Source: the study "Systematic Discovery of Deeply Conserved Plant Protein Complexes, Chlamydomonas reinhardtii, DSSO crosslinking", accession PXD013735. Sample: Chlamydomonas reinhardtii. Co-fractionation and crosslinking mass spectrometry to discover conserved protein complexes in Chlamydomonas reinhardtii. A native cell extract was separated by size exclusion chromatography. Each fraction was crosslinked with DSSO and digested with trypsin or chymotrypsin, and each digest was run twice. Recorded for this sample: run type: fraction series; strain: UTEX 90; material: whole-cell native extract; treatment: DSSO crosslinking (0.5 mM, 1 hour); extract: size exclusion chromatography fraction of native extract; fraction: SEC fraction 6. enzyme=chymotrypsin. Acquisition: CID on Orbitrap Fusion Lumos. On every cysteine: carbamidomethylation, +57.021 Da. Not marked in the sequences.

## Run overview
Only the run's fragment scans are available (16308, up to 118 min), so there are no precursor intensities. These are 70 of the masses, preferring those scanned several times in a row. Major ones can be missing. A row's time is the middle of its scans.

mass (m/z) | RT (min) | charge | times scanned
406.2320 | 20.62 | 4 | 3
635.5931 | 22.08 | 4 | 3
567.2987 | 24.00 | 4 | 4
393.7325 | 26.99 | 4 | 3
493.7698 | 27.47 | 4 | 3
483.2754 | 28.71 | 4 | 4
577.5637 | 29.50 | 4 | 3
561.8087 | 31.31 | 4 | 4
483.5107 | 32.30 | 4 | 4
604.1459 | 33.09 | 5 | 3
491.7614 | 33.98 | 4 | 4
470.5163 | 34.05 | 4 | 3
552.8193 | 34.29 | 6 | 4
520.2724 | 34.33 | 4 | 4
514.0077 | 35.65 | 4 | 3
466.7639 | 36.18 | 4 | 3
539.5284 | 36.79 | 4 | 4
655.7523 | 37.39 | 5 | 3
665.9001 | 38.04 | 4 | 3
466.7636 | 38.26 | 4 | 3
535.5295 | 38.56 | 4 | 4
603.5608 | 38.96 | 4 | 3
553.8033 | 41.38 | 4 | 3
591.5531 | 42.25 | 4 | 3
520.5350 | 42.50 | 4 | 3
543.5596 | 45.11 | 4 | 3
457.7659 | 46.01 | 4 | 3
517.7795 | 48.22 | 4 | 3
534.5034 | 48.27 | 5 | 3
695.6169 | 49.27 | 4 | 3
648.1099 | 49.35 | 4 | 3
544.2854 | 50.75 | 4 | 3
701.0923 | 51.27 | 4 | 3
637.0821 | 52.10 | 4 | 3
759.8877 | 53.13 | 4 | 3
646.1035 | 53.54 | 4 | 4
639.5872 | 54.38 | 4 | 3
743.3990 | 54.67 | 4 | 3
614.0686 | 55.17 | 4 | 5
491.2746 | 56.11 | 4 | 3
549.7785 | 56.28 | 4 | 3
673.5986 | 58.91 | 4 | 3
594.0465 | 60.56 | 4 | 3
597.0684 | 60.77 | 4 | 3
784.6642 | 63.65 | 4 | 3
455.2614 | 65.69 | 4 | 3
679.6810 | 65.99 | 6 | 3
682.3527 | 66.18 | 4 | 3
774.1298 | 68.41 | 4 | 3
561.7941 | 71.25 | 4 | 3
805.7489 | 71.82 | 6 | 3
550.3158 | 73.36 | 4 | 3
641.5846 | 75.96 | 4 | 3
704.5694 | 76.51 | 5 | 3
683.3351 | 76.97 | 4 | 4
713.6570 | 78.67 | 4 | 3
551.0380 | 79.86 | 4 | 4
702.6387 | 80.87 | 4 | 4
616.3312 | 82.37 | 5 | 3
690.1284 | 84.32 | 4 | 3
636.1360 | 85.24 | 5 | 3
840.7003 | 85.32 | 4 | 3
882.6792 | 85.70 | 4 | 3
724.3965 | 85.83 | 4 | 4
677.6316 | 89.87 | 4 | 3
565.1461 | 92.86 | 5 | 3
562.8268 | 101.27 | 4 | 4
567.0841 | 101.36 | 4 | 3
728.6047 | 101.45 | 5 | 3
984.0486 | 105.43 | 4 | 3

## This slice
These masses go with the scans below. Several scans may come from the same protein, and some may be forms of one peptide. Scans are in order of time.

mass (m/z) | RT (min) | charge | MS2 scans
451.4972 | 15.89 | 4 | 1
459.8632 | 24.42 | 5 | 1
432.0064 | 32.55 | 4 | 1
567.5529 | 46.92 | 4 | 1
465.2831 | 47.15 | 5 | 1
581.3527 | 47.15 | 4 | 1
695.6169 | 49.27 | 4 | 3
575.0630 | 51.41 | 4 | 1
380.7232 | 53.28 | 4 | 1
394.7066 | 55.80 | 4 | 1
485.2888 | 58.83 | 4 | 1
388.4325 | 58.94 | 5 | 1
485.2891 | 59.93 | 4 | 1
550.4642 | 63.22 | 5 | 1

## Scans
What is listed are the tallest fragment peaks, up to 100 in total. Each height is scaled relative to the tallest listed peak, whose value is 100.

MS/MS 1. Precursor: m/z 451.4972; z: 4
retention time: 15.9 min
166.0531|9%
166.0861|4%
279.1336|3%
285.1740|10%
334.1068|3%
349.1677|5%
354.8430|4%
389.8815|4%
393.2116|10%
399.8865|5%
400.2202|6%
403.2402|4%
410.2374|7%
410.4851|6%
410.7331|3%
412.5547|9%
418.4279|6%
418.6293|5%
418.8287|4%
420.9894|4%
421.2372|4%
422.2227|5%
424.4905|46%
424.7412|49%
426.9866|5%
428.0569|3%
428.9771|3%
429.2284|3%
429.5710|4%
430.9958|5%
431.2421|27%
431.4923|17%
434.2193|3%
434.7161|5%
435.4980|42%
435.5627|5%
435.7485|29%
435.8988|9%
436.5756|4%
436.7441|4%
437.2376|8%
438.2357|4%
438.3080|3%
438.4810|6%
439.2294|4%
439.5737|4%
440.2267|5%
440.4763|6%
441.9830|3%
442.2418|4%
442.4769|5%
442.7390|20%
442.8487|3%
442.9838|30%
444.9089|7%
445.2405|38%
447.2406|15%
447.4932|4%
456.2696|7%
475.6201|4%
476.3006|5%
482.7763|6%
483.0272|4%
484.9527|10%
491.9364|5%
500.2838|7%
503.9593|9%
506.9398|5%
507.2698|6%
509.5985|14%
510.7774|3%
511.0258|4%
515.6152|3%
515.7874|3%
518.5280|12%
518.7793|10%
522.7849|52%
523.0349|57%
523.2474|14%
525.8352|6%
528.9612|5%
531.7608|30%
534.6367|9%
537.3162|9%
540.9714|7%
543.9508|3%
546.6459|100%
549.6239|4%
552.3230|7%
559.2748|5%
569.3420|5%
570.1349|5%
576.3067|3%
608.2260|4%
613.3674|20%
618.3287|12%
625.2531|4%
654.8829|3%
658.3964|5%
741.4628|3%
Peptide matches:
1) SNKGLIKPIVQHHGQM[Oxidation] [0.99]
Peaks accounted for: 166.0531 (y1), 334.1068 (y3-NH3), 354.8430 (y9^3+), 435.4980 (p-CH4SO^4+), 435.7485 (p-CH4SO^4+ 13C), 438.3080 (internal KPIV), 447.2406 (p-NH3^4+), 447.4932 (p-NH3^4+ 13C), 476.3006 (b9^2+), 484.9527 (b13^3+), 491.9364 (y13^3+), 500.2838 (b5), 503.9593 (b14^3+), 523.2474 (y9-NH3^2+), 525.8352 (b10^2+), 531.7608 (y9^2+), 534.6367 (y14^3+), 546.6459 (b15^3+), 608.2260 (y5-NH3), 613.3674 (b6), 625.2531 (y5), 658.3964 (b12^2+), 741.4628 (b7)

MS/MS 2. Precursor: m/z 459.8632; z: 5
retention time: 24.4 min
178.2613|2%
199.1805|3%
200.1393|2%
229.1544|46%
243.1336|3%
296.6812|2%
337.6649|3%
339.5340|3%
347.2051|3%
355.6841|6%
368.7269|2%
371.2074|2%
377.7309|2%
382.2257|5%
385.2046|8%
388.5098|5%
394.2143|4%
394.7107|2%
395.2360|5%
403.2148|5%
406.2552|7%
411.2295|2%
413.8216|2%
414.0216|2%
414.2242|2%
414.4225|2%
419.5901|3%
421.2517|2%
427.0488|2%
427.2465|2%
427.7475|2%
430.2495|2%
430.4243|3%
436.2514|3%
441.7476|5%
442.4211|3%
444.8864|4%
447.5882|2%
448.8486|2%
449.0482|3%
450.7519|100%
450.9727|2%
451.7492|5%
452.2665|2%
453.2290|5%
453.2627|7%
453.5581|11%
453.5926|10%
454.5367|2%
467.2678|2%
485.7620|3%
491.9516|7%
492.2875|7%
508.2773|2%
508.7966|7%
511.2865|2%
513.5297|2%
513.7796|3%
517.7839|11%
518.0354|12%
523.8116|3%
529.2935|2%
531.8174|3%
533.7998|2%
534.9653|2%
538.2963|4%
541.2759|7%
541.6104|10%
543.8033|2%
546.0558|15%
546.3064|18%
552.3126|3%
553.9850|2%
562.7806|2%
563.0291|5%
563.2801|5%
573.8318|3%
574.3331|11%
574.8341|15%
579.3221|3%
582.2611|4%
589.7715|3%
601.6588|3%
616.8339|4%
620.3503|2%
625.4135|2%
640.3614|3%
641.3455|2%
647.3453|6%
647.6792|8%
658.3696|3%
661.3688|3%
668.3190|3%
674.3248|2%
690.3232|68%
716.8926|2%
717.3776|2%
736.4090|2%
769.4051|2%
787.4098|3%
Peptide matches:
1) IIKHAEELKESPGVPKVRTY as its M+1 isotope [0.85]
Peaks accounted for: 199.1805 (a2), 339.5340 (y9^3+), 382.2257 (y6^2+), 411.2295 (b7^2+), 491.9516 (y13^3+), 492.2875 (y13^3+ 13C), 508.7966 (y9^2+), 511.2865 (b14^3+), 531.8174 (b9^2+), 534.9653 (y14^3+), 538.2963 (y4), 543.8033 (y10-NH3^2+), 552.3126 (y10^2+), 601.6588 (y16^3+), 616.8339 (y11^2+), 647.3453 (y17^3+), 647.6792 (y17^3+ 13C), 716.8926 (b13^2+)

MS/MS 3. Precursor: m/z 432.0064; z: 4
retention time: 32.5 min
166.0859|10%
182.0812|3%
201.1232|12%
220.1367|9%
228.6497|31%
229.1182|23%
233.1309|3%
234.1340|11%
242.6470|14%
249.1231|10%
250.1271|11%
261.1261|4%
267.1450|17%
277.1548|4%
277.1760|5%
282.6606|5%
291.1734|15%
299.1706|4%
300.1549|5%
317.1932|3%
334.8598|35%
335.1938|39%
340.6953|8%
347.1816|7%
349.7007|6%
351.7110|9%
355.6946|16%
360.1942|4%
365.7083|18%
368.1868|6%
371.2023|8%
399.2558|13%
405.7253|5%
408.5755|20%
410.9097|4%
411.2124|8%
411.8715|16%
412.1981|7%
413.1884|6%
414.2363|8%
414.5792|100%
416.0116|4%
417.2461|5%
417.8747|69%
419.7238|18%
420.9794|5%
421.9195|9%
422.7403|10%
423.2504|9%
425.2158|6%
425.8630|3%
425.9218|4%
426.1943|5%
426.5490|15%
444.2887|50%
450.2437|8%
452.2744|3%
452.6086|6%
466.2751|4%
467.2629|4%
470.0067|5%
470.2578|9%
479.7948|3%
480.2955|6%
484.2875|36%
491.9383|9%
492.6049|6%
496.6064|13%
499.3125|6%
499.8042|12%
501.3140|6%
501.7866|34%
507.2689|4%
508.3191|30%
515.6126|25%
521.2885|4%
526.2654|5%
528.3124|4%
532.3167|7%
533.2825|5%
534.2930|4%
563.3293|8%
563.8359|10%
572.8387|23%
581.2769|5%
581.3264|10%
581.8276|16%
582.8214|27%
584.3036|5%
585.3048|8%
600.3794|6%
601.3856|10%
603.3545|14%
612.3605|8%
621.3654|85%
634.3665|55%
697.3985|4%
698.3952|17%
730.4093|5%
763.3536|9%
Peptide matches:
1) GKGQLPEQPVVVKAKF [0.90]
Peaks accounted for: 166.0859 (y1), 234.1340 (b5-NH3^2+), 242.6470 (b5^2+), 277.1548 (y2-NH3), 282.6606 (b6-NH3^2+), 291.1734 (b6^2+), 299.1706 (internal GQL), 347.1816 (b7-NH3^2+), 355.6946 (b7^2+), 371.2023 (b4), 411.2124 (b8-NH3^2+), 414.5792 (y11^3+), 419.7238 (b8^2+), 444.2887 (y8^2+), 452.2744 (y12^3+), 466.2751 (b5-H2O), 467.2629 (b5-NH3), 484.2875 (b5), 499.8042 (y9-NH3^2+), 508.3191 (y9^2+), 563.3293 (b6-H2O), 563.8359 (y10-H2O^2+), 572.8387 (y10^2+), 612.3605 (y11-H2O^2+), 621.3654 (y11^2+)

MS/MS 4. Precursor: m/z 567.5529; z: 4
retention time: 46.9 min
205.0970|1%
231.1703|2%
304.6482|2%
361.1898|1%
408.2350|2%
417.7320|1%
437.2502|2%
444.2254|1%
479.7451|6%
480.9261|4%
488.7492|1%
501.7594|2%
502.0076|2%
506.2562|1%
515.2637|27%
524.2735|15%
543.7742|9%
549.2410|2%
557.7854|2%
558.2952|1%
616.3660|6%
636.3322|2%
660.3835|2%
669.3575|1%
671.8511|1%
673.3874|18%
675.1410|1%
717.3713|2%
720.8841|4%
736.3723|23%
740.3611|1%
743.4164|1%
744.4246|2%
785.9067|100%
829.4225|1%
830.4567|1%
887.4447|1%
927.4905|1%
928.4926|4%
Peptide matches:
1) HARQDLIISNSEDKSIRVW [0.90]
Peaks accounted for: 205.0970 (y1), 304.6482 (b5^2+), 361.1898 (b6^2+), 417.7320 (b7^2+), 660.3835 (y5), 717.3713 (y12^2+), 740.3611 (b13^2+), 830.4567 (y14^2+)

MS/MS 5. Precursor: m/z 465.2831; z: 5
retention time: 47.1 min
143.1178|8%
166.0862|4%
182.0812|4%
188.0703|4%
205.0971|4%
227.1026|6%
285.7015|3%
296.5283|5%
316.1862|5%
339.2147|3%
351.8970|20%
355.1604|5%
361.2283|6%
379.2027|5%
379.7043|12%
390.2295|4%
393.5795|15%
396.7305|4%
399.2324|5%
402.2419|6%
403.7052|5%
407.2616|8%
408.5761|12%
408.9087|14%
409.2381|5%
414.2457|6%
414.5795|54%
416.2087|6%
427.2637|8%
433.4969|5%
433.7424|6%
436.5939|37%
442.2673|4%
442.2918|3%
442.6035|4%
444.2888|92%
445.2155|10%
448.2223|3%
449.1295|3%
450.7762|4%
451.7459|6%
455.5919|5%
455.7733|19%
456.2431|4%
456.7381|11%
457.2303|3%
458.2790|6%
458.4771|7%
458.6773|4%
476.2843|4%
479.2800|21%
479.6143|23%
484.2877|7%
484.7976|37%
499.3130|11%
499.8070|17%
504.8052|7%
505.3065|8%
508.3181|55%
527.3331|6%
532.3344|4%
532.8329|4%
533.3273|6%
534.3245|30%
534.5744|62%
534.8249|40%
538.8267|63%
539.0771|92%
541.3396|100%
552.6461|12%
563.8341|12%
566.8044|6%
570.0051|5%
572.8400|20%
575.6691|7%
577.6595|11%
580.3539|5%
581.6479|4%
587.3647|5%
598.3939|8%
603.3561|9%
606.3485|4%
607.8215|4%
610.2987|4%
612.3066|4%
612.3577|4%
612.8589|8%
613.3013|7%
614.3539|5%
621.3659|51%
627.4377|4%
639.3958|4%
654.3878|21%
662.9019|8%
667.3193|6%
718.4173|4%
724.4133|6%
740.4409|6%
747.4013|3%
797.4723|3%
Relative to scan 3, this peptide measures about 597.38 Da heavier. Recurring here: that scan's y1, y8^2+, y9^2+, y10^2+, y11^2+ and y11^3+. Moved by the same mass, divided by the ion's charge: scan 3's b5^2+ to 541.3396 (b11^2+ here), b7^2+ to 654.3878 (b13^2+ here), b8^2+ to 718.4173 (b14^2+ here).
Peptide matches:
1) GISKVLGKGQLPEQPVVVKAKF [0.90]
Peaks accounted for: 143.1178 (a2), 166.0862 (y1), 227.1026 (internal PE), 296.5283 (y8^3+), 339.2147 (y9^3+), 355.1604 (internal PEQ), 361.2283 (b11^3+), 393.5795 (b12^3+), 414.5795 (y11^3+), 427.2637 (internal KGQL), 436.5939 (b13^3+), 444.2888 (y8^2+), 476.2843 (y4-NH3), 479.2800 (b14^3+), 479.6143 (b14^3+ 13C), 484.7976 (b10^2+), 499.8070 (y9-NH3^2+), 508.3181 (y9^2+), 532.3344 (b11-H2O^2+), 532.8329 (b11-H2O^2+ 13C), 541.3396 (b11^2+), 563.8341 (y10-H2O^2+), 572.8400 (y10^2+), 575.6691 (y16^3+), 598.3939 (b6), 612.3577 (y11-H2O^2+), 621.3659 (y11^2+), 654.3878 (b13^2+), 718.4173 (b14^2+)

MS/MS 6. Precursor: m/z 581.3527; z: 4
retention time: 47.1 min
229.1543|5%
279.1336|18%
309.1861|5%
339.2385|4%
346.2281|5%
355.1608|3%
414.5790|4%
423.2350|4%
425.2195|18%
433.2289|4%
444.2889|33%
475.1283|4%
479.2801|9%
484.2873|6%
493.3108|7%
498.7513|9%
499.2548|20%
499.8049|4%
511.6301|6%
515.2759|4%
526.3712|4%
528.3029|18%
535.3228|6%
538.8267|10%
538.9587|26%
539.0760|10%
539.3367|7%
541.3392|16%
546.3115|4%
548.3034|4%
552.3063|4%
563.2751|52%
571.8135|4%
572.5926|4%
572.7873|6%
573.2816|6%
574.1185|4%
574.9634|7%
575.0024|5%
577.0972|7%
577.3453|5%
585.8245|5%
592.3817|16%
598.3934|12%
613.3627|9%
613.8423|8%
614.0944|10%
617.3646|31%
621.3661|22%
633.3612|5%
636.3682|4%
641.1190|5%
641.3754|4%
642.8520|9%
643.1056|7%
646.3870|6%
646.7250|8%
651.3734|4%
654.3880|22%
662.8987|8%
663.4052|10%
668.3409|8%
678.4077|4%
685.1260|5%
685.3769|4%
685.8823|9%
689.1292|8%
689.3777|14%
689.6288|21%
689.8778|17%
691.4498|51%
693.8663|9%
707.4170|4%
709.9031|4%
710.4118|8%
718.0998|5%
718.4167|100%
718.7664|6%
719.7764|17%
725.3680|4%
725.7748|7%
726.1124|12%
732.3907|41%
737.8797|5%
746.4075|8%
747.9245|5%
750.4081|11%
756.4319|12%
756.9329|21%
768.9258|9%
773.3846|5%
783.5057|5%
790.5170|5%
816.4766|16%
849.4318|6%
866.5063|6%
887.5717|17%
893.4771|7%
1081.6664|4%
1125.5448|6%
Same neutral mass as scan 5, in a different charge state and at about the same time. Recurring here: that scan's b6, b11^2+, b13^2+, b14^2+, b14^3+, y8^2+, y11^2+ and y11^3+.
Peptide matches:
1) GISKVLGKGQLPEQPVVVKAKF [0.99]
Peaks accounted for: 346.2281 (y6^2+), 355.1608 (internal PEQ), 414.5790 (y11^3+), 444.2889 (y8^2+), 479.2801 (b14^3+), 493.3108 (y4), 499.8049 (y9-NH3^2+), 511.6301 (b15^3+), 538.8267 (y20^4+), 539.0760 (y20^4+ 13C), 541.3392 (b11^2+), 577.0972 (p-NH3^4+), 577.3453 (p-NH3^4+ 13C), 592.3817 (y5), 598.3934 (b6), 613.3627 (y17^3+), 621.3661 (y11^2+), 646.3870 (y18^3+), 646.7250 (y18^3+ 13C), 654.3880 (b13^2+), 691.4498 (y6), 709.9031 (b14-NH3^2+), 718.0998 (y20^3+), 718.4167 (b14^2+), 719.7764 (b21^3+), 783.5057 (b8), 790.5170 (y7), 816.4766 (b16^2+), 887.5717 (y8), 1081.6664 (b11)

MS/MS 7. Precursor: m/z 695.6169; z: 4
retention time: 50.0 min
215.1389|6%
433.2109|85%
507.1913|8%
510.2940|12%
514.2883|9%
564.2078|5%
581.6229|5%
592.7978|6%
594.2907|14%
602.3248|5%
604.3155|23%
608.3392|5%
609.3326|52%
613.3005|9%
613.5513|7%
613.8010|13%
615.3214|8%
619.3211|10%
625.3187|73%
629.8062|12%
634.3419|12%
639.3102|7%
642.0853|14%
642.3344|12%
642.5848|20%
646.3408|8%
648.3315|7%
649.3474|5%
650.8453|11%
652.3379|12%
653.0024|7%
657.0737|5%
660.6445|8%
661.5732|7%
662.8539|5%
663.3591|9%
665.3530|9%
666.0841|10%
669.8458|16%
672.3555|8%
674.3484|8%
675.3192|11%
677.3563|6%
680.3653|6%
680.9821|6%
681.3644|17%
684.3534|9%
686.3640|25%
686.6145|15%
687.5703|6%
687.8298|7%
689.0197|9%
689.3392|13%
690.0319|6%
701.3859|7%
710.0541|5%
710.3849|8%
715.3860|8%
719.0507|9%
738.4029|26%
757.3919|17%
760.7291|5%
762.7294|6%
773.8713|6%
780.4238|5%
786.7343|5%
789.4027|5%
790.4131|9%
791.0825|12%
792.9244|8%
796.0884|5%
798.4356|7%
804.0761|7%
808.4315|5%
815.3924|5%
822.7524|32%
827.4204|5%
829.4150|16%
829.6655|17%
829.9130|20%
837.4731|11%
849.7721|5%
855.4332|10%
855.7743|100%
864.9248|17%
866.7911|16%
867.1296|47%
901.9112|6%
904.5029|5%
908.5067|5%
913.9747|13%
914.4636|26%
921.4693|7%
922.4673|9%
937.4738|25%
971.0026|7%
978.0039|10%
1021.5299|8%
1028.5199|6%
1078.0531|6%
Peptide matches:
1) TLVGEEAREQAAKDKSSAAVIDVTKY [0.90]
Peaks accounted for: 215.1389 (b2), 510.2940 (y4), 592.7978 (b11^2+), 625.3187 (y5), 642.0853 (y24^4+), 642.3344 (y24^4+ 13C), 642.5848 (y24^4+ 13C2), 648.3315 (b19^3+), 719.0507 (b21^3+), 738.4029 (y6), 757.3919 (b22^3+), 760.7291 (y21^3+), 790.4131 (b23^3+), 798.4356 (y15^2+), 822.7524 (y23^3+), 837.4731 (y7), 855.7743 (y24^3+), 866.7911 (b25^3+), 867.1296 (b25^3+ 13C), 908.5067 (y8), 1021.5299 (b20^2+)

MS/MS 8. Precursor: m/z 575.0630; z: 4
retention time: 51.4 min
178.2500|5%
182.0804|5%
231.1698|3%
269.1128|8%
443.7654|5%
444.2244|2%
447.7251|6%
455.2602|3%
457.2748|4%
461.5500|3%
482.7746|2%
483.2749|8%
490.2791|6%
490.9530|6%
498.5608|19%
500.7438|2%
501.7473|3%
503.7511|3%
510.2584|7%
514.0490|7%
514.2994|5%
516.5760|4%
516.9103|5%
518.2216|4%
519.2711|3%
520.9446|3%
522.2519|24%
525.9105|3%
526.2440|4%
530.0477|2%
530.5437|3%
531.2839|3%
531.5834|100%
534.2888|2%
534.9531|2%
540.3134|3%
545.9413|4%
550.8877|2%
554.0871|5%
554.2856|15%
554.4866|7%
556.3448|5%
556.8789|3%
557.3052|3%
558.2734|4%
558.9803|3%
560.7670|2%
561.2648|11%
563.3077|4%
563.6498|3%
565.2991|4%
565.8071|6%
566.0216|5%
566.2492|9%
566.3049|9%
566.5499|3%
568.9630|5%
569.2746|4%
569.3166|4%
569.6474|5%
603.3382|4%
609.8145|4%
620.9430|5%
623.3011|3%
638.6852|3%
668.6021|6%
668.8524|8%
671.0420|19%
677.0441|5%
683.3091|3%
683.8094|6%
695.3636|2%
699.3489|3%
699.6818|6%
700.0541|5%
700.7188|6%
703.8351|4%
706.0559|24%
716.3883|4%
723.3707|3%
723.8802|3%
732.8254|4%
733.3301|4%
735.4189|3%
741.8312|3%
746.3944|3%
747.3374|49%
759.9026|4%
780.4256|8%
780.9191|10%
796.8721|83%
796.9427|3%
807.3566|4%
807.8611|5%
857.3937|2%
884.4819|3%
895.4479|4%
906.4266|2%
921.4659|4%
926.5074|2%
Peptide matches:
1) SKAAVVPGQAVAPPCKIPASVSY [0.90]
Peaks accounted for: 182.0804 (y1), 269.1128 (y2), 455.2602 (b10^2+), 457.2748 (b5), 503.7511 (y9-H2O^2+), 526.2440 (y5), 540.3134 (b12^2+), 556.3448 (b6), 558.9803 (b17^3+), 609.8145 (y11^2+), 623.3011 (y6), 677.0441 (b21^3+), 706.0559 (b22^3+)

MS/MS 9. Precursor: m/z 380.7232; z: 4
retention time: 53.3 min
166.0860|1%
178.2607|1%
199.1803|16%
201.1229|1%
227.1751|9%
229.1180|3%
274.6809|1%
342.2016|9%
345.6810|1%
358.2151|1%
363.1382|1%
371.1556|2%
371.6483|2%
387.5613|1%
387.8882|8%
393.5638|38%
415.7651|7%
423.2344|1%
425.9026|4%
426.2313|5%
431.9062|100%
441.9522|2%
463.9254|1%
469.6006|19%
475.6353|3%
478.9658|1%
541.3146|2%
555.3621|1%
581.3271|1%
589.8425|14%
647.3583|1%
Peptide matches:
1) LLDPNHPGKIRLF [0.99]
Peaks accounted for: 166.0860 (y1), 199.1803 (a2), 201.1229 (internal LD-CO), 227.1751 (b2), 229.1180 (internal LD), 274.6809 (y4^2+), 342.2016 (b3), 345.6810 (b6^2+), 393.5638 (y10^3+), 415.7651 (y7^2+), 431.9062 (y11^3+), 469.6006 (y12^3+), 541.3146 (y9^2+), 581.3271 (y10-NH3^2+), 589.8425 (y10^2+), 647.3583 (y11^2+)

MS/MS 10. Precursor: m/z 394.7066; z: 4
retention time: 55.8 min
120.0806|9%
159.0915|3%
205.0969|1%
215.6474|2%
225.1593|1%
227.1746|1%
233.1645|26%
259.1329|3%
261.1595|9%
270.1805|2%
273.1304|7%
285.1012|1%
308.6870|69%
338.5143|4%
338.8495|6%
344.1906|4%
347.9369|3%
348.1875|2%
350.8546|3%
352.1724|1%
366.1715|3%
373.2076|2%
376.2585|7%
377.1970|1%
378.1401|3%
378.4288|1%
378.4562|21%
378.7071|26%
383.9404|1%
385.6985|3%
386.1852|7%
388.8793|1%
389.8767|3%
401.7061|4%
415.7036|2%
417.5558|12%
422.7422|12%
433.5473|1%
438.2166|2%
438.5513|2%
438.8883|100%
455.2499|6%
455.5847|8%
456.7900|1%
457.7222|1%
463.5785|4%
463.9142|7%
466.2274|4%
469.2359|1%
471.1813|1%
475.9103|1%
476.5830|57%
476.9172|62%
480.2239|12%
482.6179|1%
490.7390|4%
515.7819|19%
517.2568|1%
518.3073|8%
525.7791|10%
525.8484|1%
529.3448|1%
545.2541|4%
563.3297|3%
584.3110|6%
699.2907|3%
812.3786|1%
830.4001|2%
Peptide matches:
1) FLM[Oxidation]HWVEVRRW as its M+1 isotope [0.99]
Peaks accounted for: 120.0806 (Imm-F), 159.0915 (Imm-W), 205.0969 (y1), 233.1645 (a2), 261.1595 (b2), 273.1304 (b4^2+), 285.1012 (internal M[Oxidation]H), 308.6870 (y4^2+), 344.1906 (y7^3+), 366.1715 (b5^2+), 373.2076 (y5^2+), 378.4562 (p-CH4SO^4+), 378.7071 (p-CH4SO^4+ 13C), 389.8767 (y8^3+), 415.7036 (b6^2+), 422.7422 (y6^2+), 438.8883 (y9^3+), 471.1813 (internal M[Oxidation]HW), 476.5830 (y10^3+), 476.9172 (y10^3+ 13C), 480.2239 (b7^2+), 515.7819 (y7^2+), 517.2568 (a4), 545.2541 (b4), 584.3110 (y8^2+), 830.4001 (b6)

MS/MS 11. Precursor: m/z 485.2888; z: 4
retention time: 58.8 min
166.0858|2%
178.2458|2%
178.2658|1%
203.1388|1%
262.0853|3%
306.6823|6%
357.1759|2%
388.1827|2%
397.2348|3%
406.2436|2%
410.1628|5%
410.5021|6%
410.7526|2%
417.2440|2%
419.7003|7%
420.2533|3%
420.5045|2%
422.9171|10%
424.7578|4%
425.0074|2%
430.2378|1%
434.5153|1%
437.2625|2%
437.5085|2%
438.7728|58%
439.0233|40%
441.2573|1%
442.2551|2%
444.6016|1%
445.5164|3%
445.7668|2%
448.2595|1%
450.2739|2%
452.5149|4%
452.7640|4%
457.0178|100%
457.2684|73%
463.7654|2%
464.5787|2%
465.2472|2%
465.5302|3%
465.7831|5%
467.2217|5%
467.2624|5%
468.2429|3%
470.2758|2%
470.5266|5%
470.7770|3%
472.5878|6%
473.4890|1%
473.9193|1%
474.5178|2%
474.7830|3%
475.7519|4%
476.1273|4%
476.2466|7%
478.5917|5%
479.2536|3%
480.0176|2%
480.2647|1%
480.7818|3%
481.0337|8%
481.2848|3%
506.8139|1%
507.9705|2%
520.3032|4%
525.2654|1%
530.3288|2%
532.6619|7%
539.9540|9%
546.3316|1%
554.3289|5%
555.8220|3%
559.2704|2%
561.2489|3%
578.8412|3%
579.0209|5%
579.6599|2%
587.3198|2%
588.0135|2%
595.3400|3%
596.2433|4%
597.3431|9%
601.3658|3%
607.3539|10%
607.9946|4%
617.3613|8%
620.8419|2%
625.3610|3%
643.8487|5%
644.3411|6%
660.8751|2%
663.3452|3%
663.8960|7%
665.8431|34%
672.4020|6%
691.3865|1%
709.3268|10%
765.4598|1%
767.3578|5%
Peptide matches:
1) ADRLRIGGSLARAAIREL [0.99]
Peaks accounted for: 306.6823 (b5^2+), 406.2436 (y7-NH3^2+), 417.2440 (y3), 422.9171 (b12^3+), 438.7728 (y16^4+), 439.0233 (y16^4+ 13C), 450.2739 (y8^2+), 463.7654 (b9^2+), 470.2758 (b14^3+), 480.7818 (p-H2O^4+), 481.0337 (p-NH3^4+), 481.2848 (p-NH3^4+ 13C), 506.8139 (y9^2+), 507.9705 (b15^3+), 520.3032 (b10^2+), 530.3288 (y4), 532.6619 (y15^3+), 555.8220 (b11^2+), 578.8412 (y11^2+), 601.3658 (y5), 607.3539 (y12^2+), 625.3610 (b12-NH3^2+), 660.8751 (b13-NH3^2+), 663.8960 (y13^2+), 672.4020 (y6)

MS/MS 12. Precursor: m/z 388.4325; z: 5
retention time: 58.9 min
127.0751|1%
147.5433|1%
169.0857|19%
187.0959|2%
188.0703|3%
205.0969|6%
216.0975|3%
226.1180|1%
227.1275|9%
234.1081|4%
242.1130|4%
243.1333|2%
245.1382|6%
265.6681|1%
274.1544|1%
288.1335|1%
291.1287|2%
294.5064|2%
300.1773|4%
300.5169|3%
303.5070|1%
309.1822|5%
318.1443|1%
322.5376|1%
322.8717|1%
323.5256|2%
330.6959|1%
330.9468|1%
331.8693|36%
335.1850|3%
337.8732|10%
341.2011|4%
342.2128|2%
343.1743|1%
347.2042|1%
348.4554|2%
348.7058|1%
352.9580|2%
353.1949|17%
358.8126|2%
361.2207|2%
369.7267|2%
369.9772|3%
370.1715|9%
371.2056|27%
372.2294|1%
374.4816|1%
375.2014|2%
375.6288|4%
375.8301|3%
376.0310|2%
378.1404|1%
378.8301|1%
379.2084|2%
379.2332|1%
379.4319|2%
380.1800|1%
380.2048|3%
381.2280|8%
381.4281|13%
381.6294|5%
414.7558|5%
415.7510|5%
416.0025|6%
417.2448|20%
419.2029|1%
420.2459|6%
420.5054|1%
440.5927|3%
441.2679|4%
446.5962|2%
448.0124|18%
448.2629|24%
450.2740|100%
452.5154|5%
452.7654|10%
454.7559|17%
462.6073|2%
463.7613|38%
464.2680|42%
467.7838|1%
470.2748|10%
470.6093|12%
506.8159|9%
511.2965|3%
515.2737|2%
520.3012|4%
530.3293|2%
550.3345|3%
Same neutral mass as scan 11, at another charge and at about the same time. The peaks in common include that scan's b9^2+, b10^2+, b14^3+, y3, y4, y8^2+ and y9^2+.
Peptide matches:
1) ADRLRIGGSLARAAIREL [0.90]
Peaks accounted for: 243.1333 (y2-H2O), 265.6681 (y4^2+), 300.5169 (y8^3+), 343.1743 (b3), 347.2042 (b10^3+), 414.7558 (y7^2+), 417.2448 (y3), 420.2459 (b8^2+), 441.2679 (y8-H2O^2+), 446.5962 (b13^3+), 450.2740 (y8^2+), 454.7559 (b9-H2O^2+), 463.7613 (b9^2+), 470.2748 (b14^3+), 470.6093 (b14^3+ 13C), 506.8159 (y9^2+), 511.2965 (b10-H2O^2+), 520.3012 (b10^2+), 530.3293 (y4), 550.3345 (y10^2+)

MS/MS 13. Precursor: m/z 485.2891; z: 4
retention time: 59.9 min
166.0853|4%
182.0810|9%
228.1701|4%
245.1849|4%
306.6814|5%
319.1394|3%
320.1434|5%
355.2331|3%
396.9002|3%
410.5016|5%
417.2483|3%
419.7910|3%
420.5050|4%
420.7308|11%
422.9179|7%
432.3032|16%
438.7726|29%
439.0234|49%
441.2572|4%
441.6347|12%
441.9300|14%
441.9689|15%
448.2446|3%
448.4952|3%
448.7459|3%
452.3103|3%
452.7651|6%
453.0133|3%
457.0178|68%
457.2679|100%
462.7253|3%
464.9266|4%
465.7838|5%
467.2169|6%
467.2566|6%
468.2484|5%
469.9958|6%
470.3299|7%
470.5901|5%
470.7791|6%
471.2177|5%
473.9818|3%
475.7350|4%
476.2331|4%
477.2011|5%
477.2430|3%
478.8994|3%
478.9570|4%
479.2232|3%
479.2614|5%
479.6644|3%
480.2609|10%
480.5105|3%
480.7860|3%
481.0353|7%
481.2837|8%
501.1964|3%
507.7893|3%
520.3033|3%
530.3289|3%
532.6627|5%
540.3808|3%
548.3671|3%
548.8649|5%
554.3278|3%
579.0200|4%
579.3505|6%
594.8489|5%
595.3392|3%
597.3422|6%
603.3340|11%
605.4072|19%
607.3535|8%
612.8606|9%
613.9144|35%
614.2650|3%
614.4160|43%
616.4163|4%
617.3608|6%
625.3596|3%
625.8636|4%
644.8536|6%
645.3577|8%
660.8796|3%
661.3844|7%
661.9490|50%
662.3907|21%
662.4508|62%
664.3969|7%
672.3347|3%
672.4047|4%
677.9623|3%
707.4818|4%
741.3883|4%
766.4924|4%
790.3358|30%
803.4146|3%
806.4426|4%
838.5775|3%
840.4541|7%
The same neutral mass as scan 12, in a different charge state. Recurring here: that scan's b10^2+, y3 and y4.
Peptide matches:
1) ADRLRIGGSLARAAIREL [0.90]
Peaks accounted for: 306.6814 (b5^2+), 417.2483 (y3), 422.9179 (b12^3+), 438.7726 (y16^4+), 439.0234 (y16^4+ 13C), 480.7860 (p-H2O^4+), 481.0353 (p-NH3^4+), 481.2837 (p-NH3^4+ 13C), 520.3033 (b10^2+), 530.3289 (y4), 532.6627 (y15^3+), 607.3535 (y12^2+), 625.3596 (b12-NH3^2+), 625.8636 (b12-NH3^2+ 13C), 660.8796 (b13-NH3^2+), 672.4047 (y6)

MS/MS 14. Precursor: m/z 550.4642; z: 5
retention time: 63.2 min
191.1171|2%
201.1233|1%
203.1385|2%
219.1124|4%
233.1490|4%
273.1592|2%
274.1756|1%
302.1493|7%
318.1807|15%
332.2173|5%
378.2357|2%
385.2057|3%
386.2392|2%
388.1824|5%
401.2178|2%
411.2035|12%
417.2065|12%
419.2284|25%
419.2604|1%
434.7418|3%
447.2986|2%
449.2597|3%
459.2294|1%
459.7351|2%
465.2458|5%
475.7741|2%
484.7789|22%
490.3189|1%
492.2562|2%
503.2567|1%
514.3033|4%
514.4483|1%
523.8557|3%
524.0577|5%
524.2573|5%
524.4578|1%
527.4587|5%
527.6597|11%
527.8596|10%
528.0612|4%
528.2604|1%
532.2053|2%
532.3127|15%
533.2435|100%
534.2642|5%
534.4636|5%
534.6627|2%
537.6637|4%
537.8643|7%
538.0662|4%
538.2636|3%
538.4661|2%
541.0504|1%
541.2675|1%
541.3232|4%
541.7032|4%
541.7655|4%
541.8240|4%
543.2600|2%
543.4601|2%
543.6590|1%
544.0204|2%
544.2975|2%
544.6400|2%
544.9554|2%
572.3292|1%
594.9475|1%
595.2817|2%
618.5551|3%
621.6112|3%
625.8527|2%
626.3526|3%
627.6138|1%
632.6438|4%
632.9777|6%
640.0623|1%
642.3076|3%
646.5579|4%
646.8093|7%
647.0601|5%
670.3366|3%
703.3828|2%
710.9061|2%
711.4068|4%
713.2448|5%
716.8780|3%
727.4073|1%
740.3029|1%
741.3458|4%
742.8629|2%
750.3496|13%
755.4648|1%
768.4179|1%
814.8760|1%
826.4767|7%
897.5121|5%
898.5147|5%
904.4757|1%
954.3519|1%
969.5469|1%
Peptide matches:
1) DYRM[Oxidation]GTLIDRFDEHDGPVRGVHF [0.90]
Peaks accounted for: 417.2065 (y11^3+), 434.7418 (y8^2+), 459.2294 (y4), 492.2562 (y9^2+), 527.4587 (y22^5+), 527.6597 (y22^5+ 13C), 527.8596 (y22^5+ 13C2), 528.0612 (y22^5+ 13C3), 537.6637 (p-CH4SO^5+), 537.8643 (p-CH4SO^5+ 13C), 538.0662 (p-CH4SO^5+ 13C2), 538.2636 (p-CH4SO^5+ 13C3), 594.9475 (y15^3+), 595.2817 (y15^3+ 13C), 627.6138 (b15^3+), 632.6438 (y16^3+), 632.9777 (y16^3+ 13C), 670.3366 (y17^3+), 740.3029 (b6), 741.3458 (b12-H2O^2+), 750.3496 (b12^2+), 814.8760 (b13^2+)

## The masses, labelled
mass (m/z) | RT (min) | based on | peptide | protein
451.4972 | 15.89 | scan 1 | SNKGLIKPIVQHHGQM[Oxidation] | 40S ribosomal protein S25 (A8IZ36)
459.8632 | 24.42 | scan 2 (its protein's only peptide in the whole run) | IIKHAEELKESPGVPKVRTY as its M+1 isotope | Biotin carboxylase (A0A2K3DGE7) (rests on one peptide)
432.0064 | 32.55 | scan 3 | GKGQLPEQPVVVKAKF | Large ribosomal subunit protein uL15/eL18 domain-containing protein (A8I2T0)
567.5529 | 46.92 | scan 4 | HARQDLIISNSEDKSIRVW | Coatomer subunit alpha (A0A2K3CZA0)
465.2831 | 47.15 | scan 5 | GISKVLGKGQLPEQPVVVKAKF | Large ribosomal subunit protein uL15/eL18 domain-containing protein (A8I2T0)
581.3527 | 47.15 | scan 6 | GISKVLGKGQLPEQPVVVKAKF | Large ribosomal subunit protein uL15/eL18 domain-containing protein (A8I2T0)
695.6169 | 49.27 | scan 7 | TLVGEEAREQAAKDKSSAAVIDVTKY | Large ribosomal subunit protein uL15/eL18 domain-containing protein (A8I2T0)
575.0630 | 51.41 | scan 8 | SKAAVVPGQAVAPPCKIPASVSY | LhcI-5
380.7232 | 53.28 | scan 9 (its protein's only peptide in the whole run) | LLDPNHPGKIRLF | rpoB2 (rests on one peptide)
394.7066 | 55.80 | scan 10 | FLM[Oxidation]HWVEVRRW as its M+1 isotope | LhcI-5
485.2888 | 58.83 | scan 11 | ADRLRIGGSLARAAIREL | 40S ribosomal protein S25 (A8IZ36)
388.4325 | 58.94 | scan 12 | ADRLRIGGSLARAAIREL | 40S ribosomal protein S25 (A8IZ36)
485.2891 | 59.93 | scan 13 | ADRLRIGGSLARAAIREL | 40S ribosomal protein S25 (A8IZ36)
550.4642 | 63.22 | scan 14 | DYRM[Oxidation]GTLIDRFDEHDGPVRGVHF | Coatomer subunit alpha (A0A2K3CZA0)

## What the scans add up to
- Scans 1, 11, 12 and 13: 2 peptides of 40S ribosomal protein S25 (CHLRE_08g382500v5, A8IZ36). These scans cover residues 66-99 of its 107 residues.
- Scans 3, 5, 6 and 7: 3 peptides of Large ribosomal subunit protein uL15/eL18 domain-containing protein (CHLRE_02g115200v5, A8I2T0). These scans cover residues 80-127 of its 147 residues.
- Scans 4 and 14: 2 peptides of Coatomer subunit alpha (CHLRE_13g565850v5, A0A2K3CZA0). These scans cover residues 37-59 and 258-276 of its 1245 residues.
- Scans 8 and 10: 2 peptides of Chlorophyll a-b binding protein, chloroplastic (LhcI-5, Q75VY6). These scans cover residues 119-129 and 219-241 of its 257 residues.